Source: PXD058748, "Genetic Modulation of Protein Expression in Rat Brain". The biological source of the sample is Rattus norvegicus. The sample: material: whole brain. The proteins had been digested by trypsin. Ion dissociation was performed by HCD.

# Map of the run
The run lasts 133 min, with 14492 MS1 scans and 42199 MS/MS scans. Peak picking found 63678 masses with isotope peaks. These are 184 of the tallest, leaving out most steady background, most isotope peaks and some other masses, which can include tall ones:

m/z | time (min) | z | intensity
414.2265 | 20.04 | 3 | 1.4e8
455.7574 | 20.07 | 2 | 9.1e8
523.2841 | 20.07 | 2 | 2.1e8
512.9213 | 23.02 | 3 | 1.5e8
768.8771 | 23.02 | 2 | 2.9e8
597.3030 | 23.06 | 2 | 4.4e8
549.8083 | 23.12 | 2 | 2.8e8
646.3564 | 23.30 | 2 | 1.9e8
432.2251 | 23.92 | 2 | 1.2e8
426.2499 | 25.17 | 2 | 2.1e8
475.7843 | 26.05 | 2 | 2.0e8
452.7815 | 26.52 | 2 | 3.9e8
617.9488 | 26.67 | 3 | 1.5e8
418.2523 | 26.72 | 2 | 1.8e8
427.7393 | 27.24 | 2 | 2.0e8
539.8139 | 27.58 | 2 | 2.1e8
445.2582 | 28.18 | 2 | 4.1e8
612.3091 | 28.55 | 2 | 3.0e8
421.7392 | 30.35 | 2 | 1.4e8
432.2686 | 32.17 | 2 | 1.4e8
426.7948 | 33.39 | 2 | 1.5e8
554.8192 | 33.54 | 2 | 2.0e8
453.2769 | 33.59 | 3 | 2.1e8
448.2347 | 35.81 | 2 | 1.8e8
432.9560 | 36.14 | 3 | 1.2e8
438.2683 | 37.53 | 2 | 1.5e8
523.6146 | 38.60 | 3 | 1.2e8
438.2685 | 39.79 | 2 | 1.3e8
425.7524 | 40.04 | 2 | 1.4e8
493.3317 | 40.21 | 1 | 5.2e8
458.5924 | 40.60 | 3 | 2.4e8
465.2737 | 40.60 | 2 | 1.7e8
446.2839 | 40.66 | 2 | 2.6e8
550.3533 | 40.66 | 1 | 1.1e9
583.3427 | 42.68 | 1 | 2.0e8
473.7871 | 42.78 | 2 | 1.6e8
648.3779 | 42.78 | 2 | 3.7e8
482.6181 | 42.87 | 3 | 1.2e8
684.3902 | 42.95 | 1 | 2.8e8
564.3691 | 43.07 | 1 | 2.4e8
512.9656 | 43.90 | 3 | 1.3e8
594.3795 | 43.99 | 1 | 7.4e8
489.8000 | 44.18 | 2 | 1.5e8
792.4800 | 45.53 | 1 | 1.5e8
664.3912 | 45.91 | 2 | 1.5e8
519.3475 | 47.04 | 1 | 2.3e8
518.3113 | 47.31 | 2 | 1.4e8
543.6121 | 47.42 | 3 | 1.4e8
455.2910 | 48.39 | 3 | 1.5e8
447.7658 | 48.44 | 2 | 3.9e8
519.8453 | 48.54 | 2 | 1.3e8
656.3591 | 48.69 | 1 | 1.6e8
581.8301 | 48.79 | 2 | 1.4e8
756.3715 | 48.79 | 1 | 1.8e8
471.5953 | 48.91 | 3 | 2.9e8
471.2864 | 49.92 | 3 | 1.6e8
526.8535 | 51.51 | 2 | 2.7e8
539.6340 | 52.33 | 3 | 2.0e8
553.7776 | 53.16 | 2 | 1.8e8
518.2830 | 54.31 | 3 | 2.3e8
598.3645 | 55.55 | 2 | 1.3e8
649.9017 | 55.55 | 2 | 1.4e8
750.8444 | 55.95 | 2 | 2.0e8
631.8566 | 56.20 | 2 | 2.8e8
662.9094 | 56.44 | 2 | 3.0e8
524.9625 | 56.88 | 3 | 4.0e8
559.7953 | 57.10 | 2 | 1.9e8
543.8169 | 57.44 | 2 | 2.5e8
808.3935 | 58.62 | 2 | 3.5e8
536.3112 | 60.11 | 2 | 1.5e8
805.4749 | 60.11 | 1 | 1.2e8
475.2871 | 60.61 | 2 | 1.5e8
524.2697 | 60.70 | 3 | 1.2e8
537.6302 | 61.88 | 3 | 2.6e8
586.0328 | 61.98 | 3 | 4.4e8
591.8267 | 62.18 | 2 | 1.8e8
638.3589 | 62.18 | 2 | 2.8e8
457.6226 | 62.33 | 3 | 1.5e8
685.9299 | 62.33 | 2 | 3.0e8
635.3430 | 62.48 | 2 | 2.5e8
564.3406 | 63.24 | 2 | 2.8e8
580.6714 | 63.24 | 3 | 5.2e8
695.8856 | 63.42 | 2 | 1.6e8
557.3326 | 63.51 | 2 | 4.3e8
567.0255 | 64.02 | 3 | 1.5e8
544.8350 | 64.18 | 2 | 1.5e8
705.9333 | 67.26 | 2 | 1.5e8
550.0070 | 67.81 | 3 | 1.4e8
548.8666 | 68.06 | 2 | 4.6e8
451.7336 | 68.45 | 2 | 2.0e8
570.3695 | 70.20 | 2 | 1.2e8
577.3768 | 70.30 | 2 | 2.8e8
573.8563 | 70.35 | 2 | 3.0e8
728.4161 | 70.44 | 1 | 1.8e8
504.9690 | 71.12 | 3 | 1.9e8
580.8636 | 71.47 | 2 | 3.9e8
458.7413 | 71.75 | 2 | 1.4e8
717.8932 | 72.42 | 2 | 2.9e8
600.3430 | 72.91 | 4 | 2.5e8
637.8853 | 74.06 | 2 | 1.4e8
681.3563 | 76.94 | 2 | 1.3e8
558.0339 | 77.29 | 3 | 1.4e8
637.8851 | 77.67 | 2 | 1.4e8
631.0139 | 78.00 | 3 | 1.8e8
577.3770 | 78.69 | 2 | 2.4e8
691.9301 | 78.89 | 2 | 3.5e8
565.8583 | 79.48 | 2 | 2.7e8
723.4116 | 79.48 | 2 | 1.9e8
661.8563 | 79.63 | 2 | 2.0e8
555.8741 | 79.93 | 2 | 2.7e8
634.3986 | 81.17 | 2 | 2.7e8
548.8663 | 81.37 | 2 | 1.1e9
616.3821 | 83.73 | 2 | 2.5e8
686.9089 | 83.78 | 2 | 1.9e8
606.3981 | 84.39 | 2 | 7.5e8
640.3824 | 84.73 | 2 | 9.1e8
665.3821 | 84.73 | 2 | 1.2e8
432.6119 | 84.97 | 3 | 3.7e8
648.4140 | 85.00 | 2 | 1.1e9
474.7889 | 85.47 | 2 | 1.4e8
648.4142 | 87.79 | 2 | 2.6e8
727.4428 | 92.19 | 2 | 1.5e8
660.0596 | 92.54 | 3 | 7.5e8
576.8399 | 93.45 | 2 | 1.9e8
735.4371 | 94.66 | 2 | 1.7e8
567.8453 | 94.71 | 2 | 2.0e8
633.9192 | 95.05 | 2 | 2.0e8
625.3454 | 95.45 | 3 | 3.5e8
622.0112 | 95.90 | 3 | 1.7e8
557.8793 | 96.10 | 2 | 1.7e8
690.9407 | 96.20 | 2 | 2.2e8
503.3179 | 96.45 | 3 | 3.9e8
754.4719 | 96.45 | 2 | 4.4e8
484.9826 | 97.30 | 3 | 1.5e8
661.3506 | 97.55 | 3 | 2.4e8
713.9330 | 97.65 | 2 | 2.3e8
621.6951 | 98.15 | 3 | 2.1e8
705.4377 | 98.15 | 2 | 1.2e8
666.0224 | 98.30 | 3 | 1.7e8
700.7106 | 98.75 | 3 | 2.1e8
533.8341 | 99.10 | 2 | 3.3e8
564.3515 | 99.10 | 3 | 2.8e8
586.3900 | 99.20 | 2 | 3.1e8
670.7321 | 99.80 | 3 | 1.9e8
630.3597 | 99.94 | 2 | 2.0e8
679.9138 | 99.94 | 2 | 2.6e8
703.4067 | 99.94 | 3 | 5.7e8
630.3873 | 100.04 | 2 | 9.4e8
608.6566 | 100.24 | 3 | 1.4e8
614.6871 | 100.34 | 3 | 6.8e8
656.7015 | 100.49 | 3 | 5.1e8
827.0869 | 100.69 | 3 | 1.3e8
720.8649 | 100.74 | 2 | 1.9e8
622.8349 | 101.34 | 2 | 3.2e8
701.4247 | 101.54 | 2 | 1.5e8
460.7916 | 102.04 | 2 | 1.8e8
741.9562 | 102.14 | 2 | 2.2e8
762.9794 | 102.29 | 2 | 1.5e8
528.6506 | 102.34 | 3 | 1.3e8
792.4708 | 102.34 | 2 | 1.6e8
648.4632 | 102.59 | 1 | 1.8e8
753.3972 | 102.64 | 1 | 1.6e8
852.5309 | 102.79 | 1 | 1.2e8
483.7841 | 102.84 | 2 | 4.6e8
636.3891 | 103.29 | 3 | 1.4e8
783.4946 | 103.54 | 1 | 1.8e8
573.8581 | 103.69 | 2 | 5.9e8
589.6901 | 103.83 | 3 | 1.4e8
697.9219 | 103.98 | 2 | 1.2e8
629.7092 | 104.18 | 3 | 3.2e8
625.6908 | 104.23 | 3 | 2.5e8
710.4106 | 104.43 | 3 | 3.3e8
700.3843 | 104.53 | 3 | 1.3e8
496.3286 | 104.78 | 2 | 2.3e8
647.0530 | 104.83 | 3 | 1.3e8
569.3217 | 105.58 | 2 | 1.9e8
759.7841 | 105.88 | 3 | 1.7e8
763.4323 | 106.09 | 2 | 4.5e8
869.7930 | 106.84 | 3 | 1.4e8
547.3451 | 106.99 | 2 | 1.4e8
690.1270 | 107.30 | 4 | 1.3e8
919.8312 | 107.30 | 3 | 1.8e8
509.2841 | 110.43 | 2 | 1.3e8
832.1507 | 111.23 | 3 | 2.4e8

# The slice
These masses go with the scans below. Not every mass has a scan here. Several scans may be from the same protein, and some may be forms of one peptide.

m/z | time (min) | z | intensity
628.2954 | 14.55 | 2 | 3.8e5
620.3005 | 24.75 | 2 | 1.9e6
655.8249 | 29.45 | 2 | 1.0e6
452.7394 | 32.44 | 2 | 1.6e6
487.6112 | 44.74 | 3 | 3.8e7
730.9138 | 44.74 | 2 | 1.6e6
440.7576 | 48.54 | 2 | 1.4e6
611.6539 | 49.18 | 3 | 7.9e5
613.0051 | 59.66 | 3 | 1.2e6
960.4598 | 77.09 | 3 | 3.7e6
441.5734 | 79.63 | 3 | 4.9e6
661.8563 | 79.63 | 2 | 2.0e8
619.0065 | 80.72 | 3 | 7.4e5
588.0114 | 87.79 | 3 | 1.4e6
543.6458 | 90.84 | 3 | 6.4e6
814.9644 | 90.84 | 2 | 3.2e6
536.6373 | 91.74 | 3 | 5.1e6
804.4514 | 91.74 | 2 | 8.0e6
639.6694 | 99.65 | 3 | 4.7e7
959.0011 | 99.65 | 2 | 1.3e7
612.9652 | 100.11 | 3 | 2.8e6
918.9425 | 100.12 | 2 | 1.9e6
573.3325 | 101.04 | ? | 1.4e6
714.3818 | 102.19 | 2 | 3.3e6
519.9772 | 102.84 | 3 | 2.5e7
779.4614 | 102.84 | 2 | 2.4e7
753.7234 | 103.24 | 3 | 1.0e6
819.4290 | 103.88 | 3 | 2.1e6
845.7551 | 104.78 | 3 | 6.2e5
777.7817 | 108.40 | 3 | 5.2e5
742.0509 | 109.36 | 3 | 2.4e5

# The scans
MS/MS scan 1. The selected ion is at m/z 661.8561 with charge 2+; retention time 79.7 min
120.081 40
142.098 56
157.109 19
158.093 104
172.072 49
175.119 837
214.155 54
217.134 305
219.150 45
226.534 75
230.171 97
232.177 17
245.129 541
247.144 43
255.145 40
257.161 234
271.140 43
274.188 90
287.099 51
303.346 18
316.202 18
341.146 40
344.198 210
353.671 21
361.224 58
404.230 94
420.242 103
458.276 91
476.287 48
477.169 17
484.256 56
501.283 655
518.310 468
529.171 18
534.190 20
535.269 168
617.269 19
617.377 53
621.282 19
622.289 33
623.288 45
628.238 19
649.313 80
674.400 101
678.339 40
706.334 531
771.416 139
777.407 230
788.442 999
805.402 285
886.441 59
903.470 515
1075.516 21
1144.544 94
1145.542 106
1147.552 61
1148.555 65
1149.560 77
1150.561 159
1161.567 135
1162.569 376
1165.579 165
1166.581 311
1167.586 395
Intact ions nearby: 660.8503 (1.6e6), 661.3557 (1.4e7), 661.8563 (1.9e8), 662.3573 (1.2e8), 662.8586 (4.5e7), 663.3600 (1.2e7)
Assignment: (+304.21)-DDNGVPFVR, probability 0.99
Annotated peaks:
  120.08 imm. F
  157.11 y1-H2O
  158.09 y1-NH3
  172.07 NG internal
  175.12 y1
  217.13 PF-CO internal
  219.15 FV-CO internal
  245.13 PF internal
  247.14 FV internal
  257.16 y2-NH3
  271.14 NGV internal
  274.19 y2
  287.10 DNG internal
  344.20 VPF internal
  404.23 y3-NH3
  420.24 b1
  501.28 y4-NH3
  518.31 y4
  535.27 b2
  617.38 y5
  649.31 b3
  674.40 y6
  678.34 a4
  706.33 b4
  771.42 y7-NH3
  777.41 a5
  788.44 y7
  805.40 b5
  886.44 y8-NH3
  903.47 y8

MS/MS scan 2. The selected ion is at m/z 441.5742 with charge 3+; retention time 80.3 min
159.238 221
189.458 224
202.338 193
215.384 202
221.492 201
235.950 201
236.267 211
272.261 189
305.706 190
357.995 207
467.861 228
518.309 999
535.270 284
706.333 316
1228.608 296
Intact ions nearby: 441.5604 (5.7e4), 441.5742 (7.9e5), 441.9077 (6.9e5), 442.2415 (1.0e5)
Same neutral mass as scan 1, at another charge. Recurring here: that scan's b2, b4 and y4.
Assignment: (+304.21)-DDNGVPFVR, probability 0.90
Annotated peaks:
  518.31 y4
  535.27 b2
  706.33 b4

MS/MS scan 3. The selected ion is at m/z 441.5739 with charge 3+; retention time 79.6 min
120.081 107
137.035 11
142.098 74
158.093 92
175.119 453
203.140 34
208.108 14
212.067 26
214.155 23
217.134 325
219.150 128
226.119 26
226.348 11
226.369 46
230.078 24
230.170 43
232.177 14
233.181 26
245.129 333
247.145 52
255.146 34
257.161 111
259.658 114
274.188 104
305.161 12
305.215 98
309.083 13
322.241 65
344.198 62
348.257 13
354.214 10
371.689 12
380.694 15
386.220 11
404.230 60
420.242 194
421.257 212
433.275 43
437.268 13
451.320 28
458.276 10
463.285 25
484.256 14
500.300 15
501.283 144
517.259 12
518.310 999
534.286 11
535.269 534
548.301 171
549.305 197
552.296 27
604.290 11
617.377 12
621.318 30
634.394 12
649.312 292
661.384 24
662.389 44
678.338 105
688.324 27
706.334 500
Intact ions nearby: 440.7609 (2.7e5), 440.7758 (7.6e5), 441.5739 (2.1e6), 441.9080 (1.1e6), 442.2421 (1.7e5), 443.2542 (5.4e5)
Same precursor as scan 2. Shared peaks include scan 2's b2, b4 and y4.
Assignment: (+304.21)-DDNGVPFVR, probability 0.99
Annotated peaks:
  120.08 imm. F
  158.09 y1-NH3
  175.12 y1
  217.13 PF-CO internal
  219.15 FV-CO internal
  230.08 DN internal
  245.13 PF internal
  247.15 FV internal
  257.16 y2-NH3
  259.66 y4 2+
  274.19 y2
  305.22 intact tag
  344.20 VPF internal
  404.23 y3-NH3
  420.24 b1
  421.26 y3
  500.30 y4-H2O
  501.28 y4-NH3
  517.26 b2-H2O
  518.31 y4
  535.27 b2
  617.38 y5
  621.32 a3
  649.31 b3
  678.34 a4
  688.32 b4-H2O
  706.33 b4

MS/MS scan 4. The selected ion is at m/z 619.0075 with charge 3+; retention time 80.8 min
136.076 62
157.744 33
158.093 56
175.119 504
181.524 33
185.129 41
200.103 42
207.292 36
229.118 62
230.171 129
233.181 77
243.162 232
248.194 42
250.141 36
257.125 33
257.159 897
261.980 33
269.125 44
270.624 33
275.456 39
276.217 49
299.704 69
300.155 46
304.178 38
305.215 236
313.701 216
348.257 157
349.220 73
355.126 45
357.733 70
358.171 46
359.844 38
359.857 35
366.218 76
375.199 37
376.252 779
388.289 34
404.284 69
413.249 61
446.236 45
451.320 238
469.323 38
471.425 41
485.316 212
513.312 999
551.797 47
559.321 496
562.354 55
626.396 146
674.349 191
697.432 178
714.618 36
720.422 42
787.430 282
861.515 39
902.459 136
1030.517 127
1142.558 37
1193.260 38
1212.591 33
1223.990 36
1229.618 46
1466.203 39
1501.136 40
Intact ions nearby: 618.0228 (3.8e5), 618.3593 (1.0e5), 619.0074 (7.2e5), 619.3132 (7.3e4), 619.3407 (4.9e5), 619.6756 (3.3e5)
Assignment: (+304.21)-AHLAQQDLDLAAER, probability 0.99
Annotated peaks:
  158.09 y1-NH3
  175.12 y1
  185.13 LA internal
  200.10 AQ internal
  229.12 DL internal
  257.13 QQ internal
  257.16 b2 2+
  300.16 DLA internal
  305.22 intact tag
  313.70 b3 2+
  348.26 a1
  349.22 b4 2+
  358.17 y3-NH3
  375.20 y3
  376.25 b1
  413.25 b5 2+
  446.24 y4
  485.32 a2
  513.31 b2
  559.32 y5
  626.40 b3
  674.35 y6
  697.43 b4
  787.43 y7
  902.46 y8
  1030.52 y9
  1212.59 y11-NH3
  1229.62 y11

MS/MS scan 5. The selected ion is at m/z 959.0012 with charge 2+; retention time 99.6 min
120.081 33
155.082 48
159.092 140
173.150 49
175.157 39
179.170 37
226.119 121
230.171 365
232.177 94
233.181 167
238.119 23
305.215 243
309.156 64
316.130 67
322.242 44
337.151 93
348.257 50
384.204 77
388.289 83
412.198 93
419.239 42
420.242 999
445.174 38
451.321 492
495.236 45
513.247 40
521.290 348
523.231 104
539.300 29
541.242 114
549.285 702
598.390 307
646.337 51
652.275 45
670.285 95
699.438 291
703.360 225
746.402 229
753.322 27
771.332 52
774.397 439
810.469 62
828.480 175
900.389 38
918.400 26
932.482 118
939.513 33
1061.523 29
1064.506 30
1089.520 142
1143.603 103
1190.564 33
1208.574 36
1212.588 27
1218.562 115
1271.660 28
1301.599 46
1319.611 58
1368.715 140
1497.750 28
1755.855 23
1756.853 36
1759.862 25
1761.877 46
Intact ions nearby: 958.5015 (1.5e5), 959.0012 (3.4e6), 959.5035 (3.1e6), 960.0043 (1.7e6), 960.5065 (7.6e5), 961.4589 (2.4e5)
Assignment: (+304.21)-DEPGAWEETFK(+304.21), probability 0.99
Annotated peaks:
  120.08 imm. F
  155.08 PG internal
  159.09 imm. W
  226.12 PGA internal
  305.22 intact tag
  316.13 WE internal
  412.20 PGAW internal
  420.24 b1
  445.17 WEE internal
  451.32 y1
  521.29 a2
  541.24 PGAWE internal
  549.29 b2
  598.39 y2
  646.34 b3
  670.29 PGAWEE internal
  699.44 y3
  703.36 b4
  746.40 a5
  774.40 b5
  810.47 y4-H2O
  828.48 y4
  939.51 y5-H2O
  1061.52 a7
  1089.52 b7
  1143.60 y6
  1190.56 a8
  1218.56 b8
  1271.66 y8
  1301.60 b9-H2O
  1319.61 b9
  1368.72 y9
  1497.75 y10

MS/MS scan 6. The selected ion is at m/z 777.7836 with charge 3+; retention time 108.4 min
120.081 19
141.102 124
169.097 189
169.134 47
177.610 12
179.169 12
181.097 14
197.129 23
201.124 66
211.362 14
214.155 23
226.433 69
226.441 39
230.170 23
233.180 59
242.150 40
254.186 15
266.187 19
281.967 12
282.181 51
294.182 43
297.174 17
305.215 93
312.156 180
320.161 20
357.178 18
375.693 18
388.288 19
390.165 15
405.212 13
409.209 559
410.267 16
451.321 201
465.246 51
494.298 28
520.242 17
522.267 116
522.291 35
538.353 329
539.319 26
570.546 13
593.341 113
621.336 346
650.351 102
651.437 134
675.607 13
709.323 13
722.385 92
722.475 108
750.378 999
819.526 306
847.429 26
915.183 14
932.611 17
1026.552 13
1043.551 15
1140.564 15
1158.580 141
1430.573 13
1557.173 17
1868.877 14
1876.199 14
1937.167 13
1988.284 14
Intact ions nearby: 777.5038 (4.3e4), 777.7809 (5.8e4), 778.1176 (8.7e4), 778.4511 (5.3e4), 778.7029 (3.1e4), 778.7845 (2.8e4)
Assignment: (+304.21)-C(+57.02)GVEPPVDIQLPALSK(+304.21), probability 0.99
Annotated peaks:
  141.10 PA-CO internal
  169.10 PA internal
  169.13 PV-CO internal
  197.13 PV internal
  201.12 LS internal
  214.16 IQ-CO internal
  242.15 IQ internal
  282.18 LPA internal
  294.18 PPV internal
  305.22 intact tag
  312.16 PVD internal
  357.18 DIQ internal
  409.21 PPVD internal
  410.27 y5 2+
  451.32 y1
  465.25 b1
  522.27 b2
  522.29 PPVDI internal
  538.35 y2
  593.34 a3
  621.34 b3
  650.35 PPVDIQ internal
  651.44 y3
  722.39 a4
  722.48 y4
  750.38 b4
  819.53 y5
  847.43 b5
  932.61 y6
  1043.55 b7
  1140.56 b8-H2O
  1158.58 b8

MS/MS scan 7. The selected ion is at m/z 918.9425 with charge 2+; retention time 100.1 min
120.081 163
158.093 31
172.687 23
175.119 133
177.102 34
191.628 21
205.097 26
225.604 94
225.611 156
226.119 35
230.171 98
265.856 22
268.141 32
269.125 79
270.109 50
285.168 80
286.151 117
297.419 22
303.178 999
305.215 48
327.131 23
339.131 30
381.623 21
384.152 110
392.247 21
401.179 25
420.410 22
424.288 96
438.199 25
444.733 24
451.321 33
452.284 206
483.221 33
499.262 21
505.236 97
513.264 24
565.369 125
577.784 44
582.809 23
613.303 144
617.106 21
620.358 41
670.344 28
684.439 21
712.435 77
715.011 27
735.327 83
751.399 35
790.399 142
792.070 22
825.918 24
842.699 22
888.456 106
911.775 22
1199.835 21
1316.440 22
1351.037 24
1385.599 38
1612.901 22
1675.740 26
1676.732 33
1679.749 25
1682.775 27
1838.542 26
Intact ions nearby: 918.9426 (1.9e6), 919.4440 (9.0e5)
Assignment: (+304.21)-FLFTC(+57.02)ETESDQR, probability 0.99
Annotated peaks:
  120.08 imm. F
  158.09 y1-NH3
  175.12 y1
  285.17 y2-H2O
  286.15 y2-NH3
  303.18 y2
  305.22 intact tag
  401.18 y3-NH3
  424.29 a1
  452.28 b1
  505.24 y4
  565.37 b2
  684.44 a3
  712.44 b3
  735.33 y6
  1385.60 y11

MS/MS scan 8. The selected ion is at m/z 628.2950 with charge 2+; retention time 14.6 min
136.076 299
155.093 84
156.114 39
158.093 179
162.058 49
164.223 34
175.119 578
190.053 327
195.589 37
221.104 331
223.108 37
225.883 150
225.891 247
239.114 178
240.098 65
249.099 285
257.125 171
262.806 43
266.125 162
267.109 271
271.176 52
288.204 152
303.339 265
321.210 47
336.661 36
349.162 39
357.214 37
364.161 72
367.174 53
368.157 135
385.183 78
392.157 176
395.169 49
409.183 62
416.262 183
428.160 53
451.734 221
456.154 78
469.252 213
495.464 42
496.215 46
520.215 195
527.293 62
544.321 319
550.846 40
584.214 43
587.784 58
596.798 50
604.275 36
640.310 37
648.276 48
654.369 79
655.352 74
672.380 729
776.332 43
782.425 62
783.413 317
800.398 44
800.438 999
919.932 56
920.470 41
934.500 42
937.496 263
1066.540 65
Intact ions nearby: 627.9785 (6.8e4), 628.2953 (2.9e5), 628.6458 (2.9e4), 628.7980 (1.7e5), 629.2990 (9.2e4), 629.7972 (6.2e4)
Assignment: (+42.01)-M(+15.99)EHQQQQLR, probability 0.99
Annotated peaks:
  158.09 y1-NH3
  162.06 a1
  175.12 y1
  190.05 b1
  239.11 EH-CO internal
  249.10 EH-H2O internal
  257.13 QQ internal
  266.13 HQ internal
  267.11 EH internal
  271.18 y2-NH3
  288.20 y2
  385.18 QQQ internal
  392.16 b3-CH4SO
  395.17 EHQ internal
  416.26 y3
  428.16 a3
  456.15 b3
  469.25 y7 2+
  520.22 b4-CH4SO
  527.29 y4-NH3
  544.32 y4
  584.21 b4
  648.28 b5-CH4SO
  655.35 y5-NH3
  672.38 y5
  776.33 b6-CH4SO
  783.41 y6-NH3
  800.44 y6
  920.47 y7-NH3
  937.50 y7
  1066.54 y8

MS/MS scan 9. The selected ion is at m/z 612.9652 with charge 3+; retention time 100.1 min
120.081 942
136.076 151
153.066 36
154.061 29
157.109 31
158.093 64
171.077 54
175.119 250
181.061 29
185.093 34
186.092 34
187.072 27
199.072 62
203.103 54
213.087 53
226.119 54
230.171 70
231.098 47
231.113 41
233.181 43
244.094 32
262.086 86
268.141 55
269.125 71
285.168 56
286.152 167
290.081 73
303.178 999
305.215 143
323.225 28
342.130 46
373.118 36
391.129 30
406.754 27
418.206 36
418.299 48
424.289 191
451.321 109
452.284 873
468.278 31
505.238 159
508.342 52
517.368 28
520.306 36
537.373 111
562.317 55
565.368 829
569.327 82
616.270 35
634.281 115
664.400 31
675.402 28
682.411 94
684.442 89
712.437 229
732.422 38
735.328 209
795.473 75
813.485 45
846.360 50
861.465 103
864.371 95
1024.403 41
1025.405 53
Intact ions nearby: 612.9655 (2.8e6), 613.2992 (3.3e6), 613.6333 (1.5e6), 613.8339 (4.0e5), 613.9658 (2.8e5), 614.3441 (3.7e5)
The same neutral mass as scan 7, at another charge and at about the same time. Shared peaks include scan 7's b1, b2, b3, y1, y2, y4 and y6.
Assignment: (+304.21)-FLFTC(+57.02)ETESDQR, probability 0.99
Annotated peaks:
  120.08 imm. F
  157.11 y1-H2O
  158.09 y1-NH3
  175.12 y1
  203.10 ET-CO internal
  213.09 ET-H2O internal
  231.10 ET internal
  244.09 DQ internal
  262.09 TC(+57.02) internal
  285.17 y2-H2O
  286.15 y2-NH3
  290.08 C(+57.02)E internal
  303.18 y2
  305.22 intact tag
  373.12 TC(+57.02)E-H2O internal
  391.13 TC(+57.02)E internal
  418.21 y3
  424.29 a1
  452.28 b1
  505.24 y4
  537.37 a2
  565.37 b2
  616.27 y5-H2O
  634.28 y5
  684.44 a3
  712.44 b3
  735.33 y6
  795.47 b4-H2O
  813.49 b4
  846.36 y7-H2O
  864.37 y7
  1024.40 y8
  1025.41 y8 iso1

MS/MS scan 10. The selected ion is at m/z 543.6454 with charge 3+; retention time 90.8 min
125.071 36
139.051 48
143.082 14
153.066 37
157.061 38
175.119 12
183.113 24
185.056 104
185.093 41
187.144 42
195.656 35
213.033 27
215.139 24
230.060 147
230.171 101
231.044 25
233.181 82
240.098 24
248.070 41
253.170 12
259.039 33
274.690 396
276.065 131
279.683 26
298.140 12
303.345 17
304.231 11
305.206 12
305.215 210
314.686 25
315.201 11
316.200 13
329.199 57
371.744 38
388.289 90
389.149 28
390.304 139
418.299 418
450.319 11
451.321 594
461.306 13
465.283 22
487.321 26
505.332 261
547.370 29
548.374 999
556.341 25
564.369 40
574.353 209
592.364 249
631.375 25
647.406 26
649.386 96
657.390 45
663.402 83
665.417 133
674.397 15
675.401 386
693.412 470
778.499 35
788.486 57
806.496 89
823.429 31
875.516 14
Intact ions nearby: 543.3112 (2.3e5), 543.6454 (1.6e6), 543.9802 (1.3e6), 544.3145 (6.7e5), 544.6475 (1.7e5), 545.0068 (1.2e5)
Assignment: (+304.21)-ISSTLC(+57.02)DPK(+304.21), probability 0.99
Annotated peaks:
  187.14 TL-CO internal
  215.14 TL internal
  248.07 C(+57.02)D-CO internal
  274.69 y2 2+
  276.07 C(+57.02)D internal
  305.22 intact tag
  389.15 LC(+57.02)D internal
  390.30 a1
  418.30 b1
  451.32 y1
  487.32 b2-H2O
  505.33 b2
  548.37 y2
  564.37 a3
  574.35 b3-H2O
  592.36 b3
  663.40 y3
  665.42 a4
  675.40 b4-H2O
  693.41 b4
  778.50 a5
  788.49 b5-H2O
  806.50 b5
  823.43 y4

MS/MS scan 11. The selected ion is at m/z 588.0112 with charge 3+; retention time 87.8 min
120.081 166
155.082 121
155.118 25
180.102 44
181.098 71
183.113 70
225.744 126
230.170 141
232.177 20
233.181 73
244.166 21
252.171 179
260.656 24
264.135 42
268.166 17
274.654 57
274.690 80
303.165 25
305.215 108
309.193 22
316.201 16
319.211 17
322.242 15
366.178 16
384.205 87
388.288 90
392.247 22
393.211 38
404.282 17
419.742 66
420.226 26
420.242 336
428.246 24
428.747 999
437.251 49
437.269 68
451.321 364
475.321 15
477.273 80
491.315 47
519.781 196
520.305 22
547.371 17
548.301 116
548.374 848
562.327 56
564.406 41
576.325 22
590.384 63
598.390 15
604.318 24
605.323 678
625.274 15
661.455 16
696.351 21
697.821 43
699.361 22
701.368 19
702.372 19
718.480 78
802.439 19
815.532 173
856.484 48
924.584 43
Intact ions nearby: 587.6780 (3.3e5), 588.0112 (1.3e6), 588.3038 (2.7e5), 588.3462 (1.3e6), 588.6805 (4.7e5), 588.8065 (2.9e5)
Assignment: (+304.21)-DQGLPVWNPK(+304.21), probability 0.35; alternatively anything else, probability 0.65
Annotated peaks:
  268.17 GLP internal
  274.69 y2 2+
  305.22 intact tag
  392.25 a1
  420.24 b1
  451.32 y1
  520.31 a2
  548.30 b2
  548.37 y2
  605.32 b3

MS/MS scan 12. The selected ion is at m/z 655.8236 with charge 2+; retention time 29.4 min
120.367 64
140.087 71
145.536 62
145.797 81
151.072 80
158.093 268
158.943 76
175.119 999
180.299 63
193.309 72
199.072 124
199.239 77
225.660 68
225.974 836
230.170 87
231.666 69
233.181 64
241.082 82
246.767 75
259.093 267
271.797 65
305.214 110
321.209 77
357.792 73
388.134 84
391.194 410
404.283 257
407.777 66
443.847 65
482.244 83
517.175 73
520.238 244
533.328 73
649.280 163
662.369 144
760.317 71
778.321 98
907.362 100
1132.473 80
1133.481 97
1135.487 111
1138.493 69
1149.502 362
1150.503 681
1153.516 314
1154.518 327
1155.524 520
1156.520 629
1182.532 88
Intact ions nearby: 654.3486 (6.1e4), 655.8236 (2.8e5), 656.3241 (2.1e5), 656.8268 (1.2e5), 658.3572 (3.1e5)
Assignment: (+304.21)-VEEEESER, probability 0.99
Annotated peaks:
  158.09 y1-NH3
  175.12 y1
  305.21 intact tag
  388.13 EEE internal
  391.19 y3
  404.28 b1
  517.18 EEEE internal
  520.24 y4
  533.33 b2
  649.28 y5
  662.37 b3
  760.32 y6-H2O
  778.32 y6
  907.36 y7

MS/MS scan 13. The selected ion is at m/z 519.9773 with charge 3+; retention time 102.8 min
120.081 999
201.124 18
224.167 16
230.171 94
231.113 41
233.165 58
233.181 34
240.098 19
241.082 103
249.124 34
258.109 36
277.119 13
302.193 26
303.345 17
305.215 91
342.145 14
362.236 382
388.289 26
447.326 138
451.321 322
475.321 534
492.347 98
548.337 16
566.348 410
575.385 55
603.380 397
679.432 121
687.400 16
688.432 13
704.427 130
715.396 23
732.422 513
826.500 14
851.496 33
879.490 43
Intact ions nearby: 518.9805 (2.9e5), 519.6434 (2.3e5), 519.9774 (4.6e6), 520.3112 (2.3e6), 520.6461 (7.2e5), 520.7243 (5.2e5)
Assignment: (+304.21)-GIQEFLDK(+304.21), probability 0.99
Annotated peaks:
  120.08 imm. F
  240.10 QE-H2O internal
  249.12 EF-CO internal
  258.11 QE internal
  277.12 EF internal
  305.22 intact tag
  362.24 b1
  447.33 a2
  451.32 y1
  475.32 b2
  548.34 y2-H2O
  566.35 y2
  575.39 a3
  603.38 b3
  679.43 y3
  704.43 a4
  715.40 b4-NH3
  732.42 b4
  826.50 y4
  851.50 a5
  879.49 b5

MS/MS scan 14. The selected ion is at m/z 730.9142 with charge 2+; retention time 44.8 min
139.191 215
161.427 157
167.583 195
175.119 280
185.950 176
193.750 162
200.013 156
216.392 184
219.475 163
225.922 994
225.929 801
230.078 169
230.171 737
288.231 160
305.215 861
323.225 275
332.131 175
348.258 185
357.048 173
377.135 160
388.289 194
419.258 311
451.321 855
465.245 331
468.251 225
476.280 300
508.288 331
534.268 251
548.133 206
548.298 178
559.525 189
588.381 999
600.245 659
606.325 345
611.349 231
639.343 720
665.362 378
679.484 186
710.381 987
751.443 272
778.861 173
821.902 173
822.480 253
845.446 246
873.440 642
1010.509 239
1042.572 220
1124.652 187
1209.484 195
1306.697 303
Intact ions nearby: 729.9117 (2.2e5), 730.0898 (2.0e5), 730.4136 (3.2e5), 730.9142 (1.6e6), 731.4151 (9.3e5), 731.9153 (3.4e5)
Assignment: (+304.21)-NGYAYHK(+304.21), probability 0.99
Annotated peaks:
  305.22 intact tag
  419.26 b1
  451.32 y1
  476.28 b2
  588.38 y2
  611.35 a3
  639.34 b3
  710.38 b4
  751.44 y3
  822.48 y4
  845.45 a5
  873.44 b5
  1010.51 b6
  1042.57 y6

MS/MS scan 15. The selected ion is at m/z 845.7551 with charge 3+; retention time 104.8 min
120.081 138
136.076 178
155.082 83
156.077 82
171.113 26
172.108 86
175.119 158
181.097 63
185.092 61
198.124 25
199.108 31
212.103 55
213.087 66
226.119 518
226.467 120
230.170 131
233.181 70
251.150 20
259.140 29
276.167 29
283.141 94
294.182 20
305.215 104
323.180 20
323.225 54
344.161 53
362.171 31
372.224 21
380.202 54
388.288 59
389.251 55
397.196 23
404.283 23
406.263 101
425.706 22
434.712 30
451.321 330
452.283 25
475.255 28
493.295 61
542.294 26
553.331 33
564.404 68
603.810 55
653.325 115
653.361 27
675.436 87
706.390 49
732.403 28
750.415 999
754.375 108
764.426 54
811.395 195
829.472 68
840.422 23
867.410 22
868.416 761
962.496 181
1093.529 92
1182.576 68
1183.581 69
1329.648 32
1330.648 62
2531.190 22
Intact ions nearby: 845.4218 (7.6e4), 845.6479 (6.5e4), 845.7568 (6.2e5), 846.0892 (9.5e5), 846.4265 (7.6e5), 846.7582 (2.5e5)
Assignment: (+304.21)-TSC(+57.02)TGGPQLFGYPDPTYLTR, probability 0.99
Annotated peaks:
  120.08 imm. F
  136.08 imm. Y
  155.08 GP internal
  171.11 PT-CO internal
  175.12 y1
  181.10 PT-H2O internal
  185.09 PD-CO internal
  198.12 PQ-CO internal
  199.11 PT internal
  212.10 GGP internal
  213.09 PD internal
  226.12 PQ internal
  259.14 y2-NH3
  276.17 y2
  283.14 GPQ internal
  305.22 intact tag
  344.16 PTY-H2O internal
  362.17 PTY internal
  372.22 y3-NH3
  389.25 y3
  406.26 b1
  475.26 PTYL internal
  493.30 b2
  653.33 b3
  653.36 y5
  732.40 y6-H2O
  750.42 y6
  754.38 b4
  811.40 b5
  840.42 a6
  868.42 b6
  962.50 y8
  1093.53 b8
  1182.58 y10
  1183.58 y10 iso1
  1329.65 y11

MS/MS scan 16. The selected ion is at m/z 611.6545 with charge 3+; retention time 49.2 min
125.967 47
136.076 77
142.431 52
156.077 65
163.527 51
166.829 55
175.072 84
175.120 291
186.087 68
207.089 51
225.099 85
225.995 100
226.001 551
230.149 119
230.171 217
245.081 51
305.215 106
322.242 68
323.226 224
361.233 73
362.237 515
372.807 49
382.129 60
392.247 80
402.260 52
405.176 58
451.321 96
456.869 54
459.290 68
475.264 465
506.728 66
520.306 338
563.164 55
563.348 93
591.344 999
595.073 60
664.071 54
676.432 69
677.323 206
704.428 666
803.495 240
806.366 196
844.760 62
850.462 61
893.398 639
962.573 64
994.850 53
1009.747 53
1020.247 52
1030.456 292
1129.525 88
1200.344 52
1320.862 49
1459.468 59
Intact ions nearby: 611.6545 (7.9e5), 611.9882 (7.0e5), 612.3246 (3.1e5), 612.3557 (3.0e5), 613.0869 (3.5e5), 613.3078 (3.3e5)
Assignment: (+304.21)-TNALVHSESDVNSR, probability 0.99
Annotated peaks:
  175.12 y1
  186.09 NA internal
  207.09 HS-H2O internal
  225.10 HS internal
  305.22 intact tag
  475.26 y4
  506.73 y9-H2O 2+
  520.31 b2
  563.35 a3
  591.34 b3
  676.43 a4
  677.32 y6
  704.43 b4
  803.50 b5
  806.37 y7
  893.40 y8
  1030.46 y9
  1129.53 y10

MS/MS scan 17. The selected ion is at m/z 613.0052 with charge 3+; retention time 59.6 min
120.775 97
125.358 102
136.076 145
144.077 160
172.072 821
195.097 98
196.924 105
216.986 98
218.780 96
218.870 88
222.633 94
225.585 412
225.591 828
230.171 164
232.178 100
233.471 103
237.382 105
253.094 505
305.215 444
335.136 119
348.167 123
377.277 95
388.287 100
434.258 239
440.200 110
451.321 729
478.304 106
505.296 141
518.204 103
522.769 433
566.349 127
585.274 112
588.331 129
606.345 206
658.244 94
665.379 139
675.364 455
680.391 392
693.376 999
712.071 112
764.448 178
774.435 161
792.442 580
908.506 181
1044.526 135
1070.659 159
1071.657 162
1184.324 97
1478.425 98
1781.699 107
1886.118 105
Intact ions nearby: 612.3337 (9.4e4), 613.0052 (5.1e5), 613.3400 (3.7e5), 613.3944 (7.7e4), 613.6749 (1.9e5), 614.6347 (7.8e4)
Assignment: (+304.21)-EATSVHDLNDK(+304.21), probability 0.99
Annotated peaks:
  253.09 HD internal
  305.22 intact tag
  434.26 b1
  451.32 y1
  505.30 b2
  522.77 b7 2+
  566.35 y2
  588.33 b3-H2O
  606.35 b3
  665.38 a4
  675.36 b4-H2O
  680.39 y3
  693.38 b4
  764.45 a5
  774.44 b5-H2O
  792.44 b5
  908.51 y5
  1044.53 b7

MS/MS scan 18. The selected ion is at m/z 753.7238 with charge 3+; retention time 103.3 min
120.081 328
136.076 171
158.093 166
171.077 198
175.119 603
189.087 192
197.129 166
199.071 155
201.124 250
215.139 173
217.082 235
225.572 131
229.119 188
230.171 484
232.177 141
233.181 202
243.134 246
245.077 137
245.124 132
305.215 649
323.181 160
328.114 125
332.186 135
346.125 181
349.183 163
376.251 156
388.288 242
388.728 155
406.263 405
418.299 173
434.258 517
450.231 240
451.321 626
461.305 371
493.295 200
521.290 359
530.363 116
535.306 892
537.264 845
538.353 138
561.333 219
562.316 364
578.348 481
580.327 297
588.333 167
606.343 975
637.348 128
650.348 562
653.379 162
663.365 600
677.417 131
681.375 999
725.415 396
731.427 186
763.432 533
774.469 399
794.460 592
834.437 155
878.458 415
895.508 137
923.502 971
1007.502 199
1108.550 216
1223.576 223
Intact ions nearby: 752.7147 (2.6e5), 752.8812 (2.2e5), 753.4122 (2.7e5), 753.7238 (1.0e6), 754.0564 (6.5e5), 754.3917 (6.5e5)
Assignment: (+304.21)-TSSTLEIDTEDLISTSSR, probability 0.99
Annotated peaks:
  158.09 y1-NH3
  171.08 ST-H2O internal
  175.12 y1
  189.09 ST internal
  197.13 TL-H2O internal
  199.07 DT-H2O internal
  201.12 IS internal
  215.14 TL internal
  217.08 DT internal
  229.12 ID internal
  243.13 LE internal
  245.08 ED internal
  245.12 y2-NH3
  305.22 intact tag
  328.11 DTE-H2O internal
  346.13 DTE internal
  349.18 y3
  406.26 b1
  450.23 y4
  493.30 b2
  537.26 y5
  562.32 b3-H2O
  580.33 b3
  650.35 y6
  653.38 a4
  663.37 b4-H2O
  681.38 b4
  763.43 y7
  794.46 b5
  878.46 y8
  895.51 a6
  923.50 b6
  1007.50 y9
  1108.55 y10
  1223.58 y11

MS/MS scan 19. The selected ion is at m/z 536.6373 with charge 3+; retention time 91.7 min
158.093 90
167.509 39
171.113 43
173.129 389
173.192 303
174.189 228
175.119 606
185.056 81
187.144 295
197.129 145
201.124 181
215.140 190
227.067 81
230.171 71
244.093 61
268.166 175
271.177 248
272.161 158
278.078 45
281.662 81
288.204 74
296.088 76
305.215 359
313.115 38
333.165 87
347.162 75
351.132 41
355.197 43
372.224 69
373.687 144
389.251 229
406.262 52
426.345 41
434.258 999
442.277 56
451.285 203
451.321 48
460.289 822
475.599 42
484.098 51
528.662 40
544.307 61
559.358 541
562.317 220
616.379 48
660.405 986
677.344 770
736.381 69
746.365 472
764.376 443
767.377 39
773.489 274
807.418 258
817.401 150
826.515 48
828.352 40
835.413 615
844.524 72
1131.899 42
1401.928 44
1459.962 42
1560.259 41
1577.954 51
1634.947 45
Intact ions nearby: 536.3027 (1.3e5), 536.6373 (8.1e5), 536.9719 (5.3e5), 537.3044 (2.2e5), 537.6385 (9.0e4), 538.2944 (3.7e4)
Assignment: (+304.21)-EQDSALTVATLR, probability 0.99
Annotated peaks:
  158.09 y1-NH3
  171.11 VA internal
  173.13 TV-CO internal
  175.12 y1
  187.14 LT-CO internal
  197.13 LT-H2O internal
  201.12 TV internal
  215.14 LT internal
  244.09 QD internal
  271.18 y2-NH3
  272.16 SAL internal
  288.20 y2
  305.22 intact tag
  372.22 y3-NH3
  389.25 y3
  406.26 a1
  434.26 b1
  442.28 y4-H2O
  460.29 y4
  544.31 b2-H2O
  559.36 y5
  562.32 b2
  660.41 y6
  677.34 b3
  736.38 a4
  746.37 b4-H2O
  764.38 b4
  773.49 y7
  807.42 a5
  817.40 b5-H2O
  826.52 y8-H2O
  835.41 b5
  844.52 y8

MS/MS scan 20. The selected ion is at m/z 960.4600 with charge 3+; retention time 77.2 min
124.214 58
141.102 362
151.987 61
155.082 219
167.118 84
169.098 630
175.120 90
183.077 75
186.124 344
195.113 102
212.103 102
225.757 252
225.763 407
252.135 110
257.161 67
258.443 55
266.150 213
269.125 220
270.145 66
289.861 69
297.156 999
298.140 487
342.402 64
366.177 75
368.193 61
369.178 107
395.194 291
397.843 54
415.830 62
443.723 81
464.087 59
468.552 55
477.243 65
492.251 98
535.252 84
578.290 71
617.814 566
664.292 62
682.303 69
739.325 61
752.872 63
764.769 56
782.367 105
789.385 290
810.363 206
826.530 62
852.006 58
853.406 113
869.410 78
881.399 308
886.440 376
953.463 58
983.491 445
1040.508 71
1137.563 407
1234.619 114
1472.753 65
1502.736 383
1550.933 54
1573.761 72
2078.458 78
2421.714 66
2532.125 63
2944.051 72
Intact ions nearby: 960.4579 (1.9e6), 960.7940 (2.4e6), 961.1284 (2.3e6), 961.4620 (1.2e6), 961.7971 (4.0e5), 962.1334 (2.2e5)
Assignment: (+42.01)-SAPAQPPAEGTEGAAPGGGPPGPPPNTTSNR, probability 0.90
Annotated peaks:
  175.12 y1
  183.08 b2-H2O
  212.10 PGG internal
  252.14 GPP internal
  266.15 PPA internal
  269.13 PGGG internal
  270.15 a3
  297.16 PAQ internal
  298.14 b3
  366.18 PGGGP internal
  368.19 APAQ internal
  369.18 b4
  395.19 y7 2+
  443.72 y8 2+
  477.24 y4
  492.25 y9 2+
  578.29 y5
  617.81 y12 2+
  789.39 y7
  869.41 y8-NH3
  886.44 y8
  983.49 y9
  1040.51 y10
  1137.56 y11
  1234.62 y12
  1502.74 y16
  1573.76 y17

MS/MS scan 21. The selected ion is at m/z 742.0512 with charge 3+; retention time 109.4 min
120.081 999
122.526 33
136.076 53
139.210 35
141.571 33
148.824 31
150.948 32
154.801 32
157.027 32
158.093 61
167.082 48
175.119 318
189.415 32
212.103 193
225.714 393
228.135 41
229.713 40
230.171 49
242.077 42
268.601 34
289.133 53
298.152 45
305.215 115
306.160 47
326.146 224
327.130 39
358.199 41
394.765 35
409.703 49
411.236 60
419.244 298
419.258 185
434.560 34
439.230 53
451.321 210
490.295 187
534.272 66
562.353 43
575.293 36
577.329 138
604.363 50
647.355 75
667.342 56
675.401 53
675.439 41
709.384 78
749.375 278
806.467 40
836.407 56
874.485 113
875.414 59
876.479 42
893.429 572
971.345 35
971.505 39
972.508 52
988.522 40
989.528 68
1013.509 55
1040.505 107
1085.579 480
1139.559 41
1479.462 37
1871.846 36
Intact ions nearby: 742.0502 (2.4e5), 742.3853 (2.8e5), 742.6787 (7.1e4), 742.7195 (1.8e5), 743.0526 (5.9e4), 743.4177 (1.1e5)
Assignment: (+304.21)-NASGDSGFVPNNILDIMR, probability 0.99
Annotated peaks:
  120.08 imm. F
  158.09 y1-NH3
  175.12 y1
  212.10 PN internal
  228.14 NI internal
  289.13 y2-NH3
  305.22 intact tag
  306.16 y2
  326.15 PNN internal
  419.24 y3
  419.26 b1
  439.23 PNNI internal
  490.30 b2
  534.27 y4
  577.33 b3
  647.36 y5
  667.34 PNNILD internal
  749.38 b5
  836.41 b6
  874.49 y7
  875.41 b7-H2O
  893.43 b7
  971.51 y8-NH3
  988.52 y8
  1040.51 b8
  1085.58 y9
  1139.56 b9

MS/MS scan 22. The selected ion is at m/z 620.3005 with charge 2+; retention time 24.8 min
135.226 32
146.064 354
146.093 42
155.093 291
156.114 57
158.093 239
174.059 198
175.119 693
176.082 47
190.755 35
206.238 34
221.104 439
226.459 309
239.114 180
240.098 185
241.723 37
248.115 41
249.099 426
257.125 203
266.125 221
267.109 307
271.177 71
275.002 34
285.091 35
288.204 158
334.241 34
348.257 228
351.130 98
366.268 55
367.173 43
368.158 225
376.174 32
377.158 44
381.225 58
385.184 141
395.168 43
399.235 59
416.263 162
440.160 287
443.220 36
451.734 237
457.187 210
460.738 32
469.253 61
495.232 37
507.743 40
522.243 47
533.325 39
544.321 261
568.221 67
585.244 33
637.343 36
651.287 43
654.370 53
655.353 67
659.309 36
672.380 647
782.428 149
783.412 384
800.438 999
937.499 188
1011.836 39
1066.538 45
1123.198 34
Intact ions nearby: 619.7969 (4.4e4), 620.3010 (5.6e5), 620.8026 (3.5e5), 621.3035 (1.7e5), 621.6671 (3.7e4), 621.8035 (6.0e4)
Compared with scan 8, the neutral mass is about 15.99 Da lighter. The peaks in common include scan 8's y2, y3, y4, y5, y6, y7, y7 2+ and y8. Moved by the same mass: scan 8's b1 to 174.06, b3 to 440.16, b4 to 568.22.
Assignment: (+42.01)-MEHQQQQLR, probability 0.99
Annotated peaks:
  146.06 a1
  158.09 y1-NH3
  174.06 b1
  175.12 y1
  239.11 EH-CO internal
  249.10 EH-H2O internal
  257.13 QQ internal
  266.13 HQ internal
  267.11 EH internal
  271.18 y2-NH3
  285.09 b2-H2O
  288.20 y2
  377.16 EHQ-H2O internal
  385.18 QQQ internal
  395.17 EHQ internal
  399.24 y3-NH3
  416.26 y3
  440.16 b3
  460.74 y7-NH3 2+
  469.25 y7 2+
  522.24 HQQQ internal
  544.32 y4
  568.22 b4
  655.35 y5-NH3
  672.38 y5
  783.41 y6-NH3
  800.44 y6
  937.50 y7
  1066.54 y8

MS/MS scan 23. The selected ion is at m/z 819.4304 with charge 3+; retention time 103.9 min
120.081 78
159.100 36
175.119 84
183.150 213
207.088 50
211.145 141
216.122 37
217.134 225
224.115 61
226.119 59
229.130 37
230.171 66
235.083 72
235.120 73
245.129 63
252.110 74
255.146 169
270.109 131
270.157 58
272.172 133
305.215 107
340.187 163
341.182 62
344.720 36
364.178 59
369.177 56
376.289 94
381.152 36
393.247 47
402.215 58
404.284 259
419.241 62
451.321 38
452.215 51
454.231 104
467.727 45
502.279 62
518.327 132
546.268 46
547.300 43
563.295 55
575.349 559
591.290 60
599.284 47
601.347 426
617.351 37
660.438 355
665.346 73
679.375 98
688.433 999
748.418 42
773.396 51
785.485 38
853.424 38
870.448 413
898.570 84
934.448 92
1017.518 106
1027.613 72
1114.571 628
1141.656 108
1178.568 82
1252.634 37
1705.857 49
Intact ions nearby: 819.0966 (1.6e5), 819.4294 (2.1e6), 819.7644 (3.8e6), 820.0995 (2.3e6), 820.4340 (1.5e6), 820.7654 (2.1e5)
Assignment: (+304.21)-VNGLPIENHPFPGDVM(+15.99)FPR, probability 0.99
Annotated peaks:
  120.08 imm. F
  175.12 y1
  183.15 LP-CO internal
  211.15 LP internal
  217.13 PF-CO internal
  224.12 NH-CO internal
  235.12 HP internal
  245.13 PF internal
  252.11 NH internal
  255.15 y2-NH3
  270.11 PGD internal
  272.17 y2
  305.22 intact tag
  340.19 PIE internal
  369.18 PGDV internal
  376.29 a1
  381.15 ENH internal
  402.22 y3-NH3
  404.28 b1
  419.24 y3
  454.23 PIEN internal
  467.73 y8 2+
  502.28 y4-CH4SO
  518.33 b2
  575.35 b3
  591.29 PIENH internal
  601.35 y5-CH4SO
  660.44 a4
  665.35 y5
  688.43 b4
  773.40 y7-CH4SO
  785.49 b5
  870.45 y8-CH4SO
  898.57 b6
  934.45 y8
  1017.52 y9-CH4SO
  1027.61 b7
  1114.57 y10-CH4SO
  1141.66 b8
  1178.57 y10

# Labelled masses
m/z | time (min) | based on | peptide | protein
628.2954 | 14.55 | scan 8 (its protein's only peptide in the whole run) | (+42.01)-M(+15.99)EHQQQQLR | Timm10b (rests on one peptide)
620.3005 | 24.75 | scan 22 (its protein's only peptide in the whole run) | (+42.01)-MEHQQQQLR | Timm10b (rests on one peptide)
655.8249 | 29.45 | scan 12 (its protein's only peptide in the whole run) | (+304.21)-VEEEESER | Sox5 (rests on one peptide)
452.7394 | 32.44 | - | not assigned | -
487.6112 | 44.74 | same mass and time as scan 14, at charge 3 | (+304.21)-NGYAYHK(+304.21) | Cntn1
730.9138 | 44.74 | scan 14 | (+304.21)-NGYAYHK(+304.21) | Cntn1
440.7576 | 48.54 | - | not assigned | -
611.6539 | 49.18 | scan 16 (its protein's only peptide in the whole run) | (+304.21)-TNALVHSESDVNSR | Gabra4 (rests on one peptide)
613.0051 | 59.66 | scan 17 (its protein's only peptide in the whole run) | (+304.21)-EATSVHDLNDK(+304.21) | Ppfia1 (rests on one peptide)
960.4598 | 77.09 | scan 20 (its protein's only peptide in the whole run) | (+42.01)-SAPAQPPAEGTEGAAPGGGPPGPPPNTTSNR | Vamp1 (rests on one peptide)
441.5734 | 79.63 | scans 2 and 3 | (+304.21)-DDNGVPFVR | Aldoc
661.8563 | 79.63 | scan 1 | (+304.21)-DDNGVPFVR | Aldoc
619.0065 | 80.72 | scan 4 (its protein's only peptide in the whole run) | (+304.21)-AHLAQQDLDLAAER | Tmem266 (rests on one peptide)
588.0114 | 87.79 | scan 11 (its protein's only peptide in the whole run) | (+304.21)-DQGLPVWNPK(+304.21) (only a guess) | Traf3ip3, if the peptide is right (rests on one peptide)
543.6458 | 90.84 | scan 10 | (+304.21)-ISSTLC(+57.02)DPK(+304.21) | Grid2
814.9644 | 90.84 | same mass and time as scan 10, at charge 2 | (+304.21)-ISSTLC(+57.02)DPK(+304.21) | Grid2
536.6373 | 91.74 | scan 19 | (+304.21)-EQDSALTVATLR | Otud6b
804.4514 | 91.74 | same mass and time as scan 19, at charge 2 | (+304.21)-EQDSALTVATLR | Otud6b
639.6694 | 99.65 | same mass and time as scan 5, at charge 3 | (+304.21)-DEPGAWEETFK(+304.21) | Ganab
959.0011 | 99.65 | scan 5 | (+304.21)-DEPGAWEETFK(+304.21) | Ganab
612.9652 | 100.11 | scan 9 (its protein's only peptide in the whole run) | (+304.21)-FLFTC(+57.02)ETESDQR | Adap1 (rests on one peptide)
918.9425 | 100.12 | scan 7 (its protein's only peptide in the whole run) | (+304.21)-FLFTC(+57.02)ETESDQR | Adap1 (rests on one peptide)
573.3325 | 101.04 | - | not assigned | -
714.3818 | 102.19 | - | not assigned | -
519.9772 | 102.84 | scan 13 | (+304.21)-GIQEFLDK(+304.21) | Grid2
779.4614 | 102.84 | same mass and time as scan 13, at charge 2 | (+304.21)-GIQEFLDK(+304.21) | Grid2
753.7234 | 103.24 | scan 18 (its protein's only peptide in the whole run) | (+304.21)-TSSTLEIDTEDLISTSSR | Hecw2 (rests on one peptide)
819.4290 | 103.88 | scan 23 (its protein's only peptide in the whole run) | (+304.21)-VNGLPIENHPFPGDVM(+15.99)FPR | Chl1 (rests on one peptide)
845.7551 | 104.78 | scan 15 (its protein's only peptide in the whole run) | (+304.21)-TSC(+57.02)TGGPQLFGYPDPTYLTR | E3 ubiquitin-protein ligase (A6HQT3) (rests on one peptide)
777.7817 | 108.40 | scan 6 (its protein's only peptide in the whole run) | (+304.21)-C(+57.02)GVEPPVDIQLPALSK(+304.21) | A1bg (rests on one peptide)
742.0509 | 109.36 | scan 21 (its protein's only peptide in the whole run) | (+304.21)-NASGDSGFVPNNILDIMR | Eps8 (rests on one peptide)

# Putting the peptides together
- Scans 10 and 13: 2 peptides of Glutamate receptor ionotropic, delta-2 (Grid2, Q63226). These scans cover residues 180-187 and 305-313 of its 1007 residues.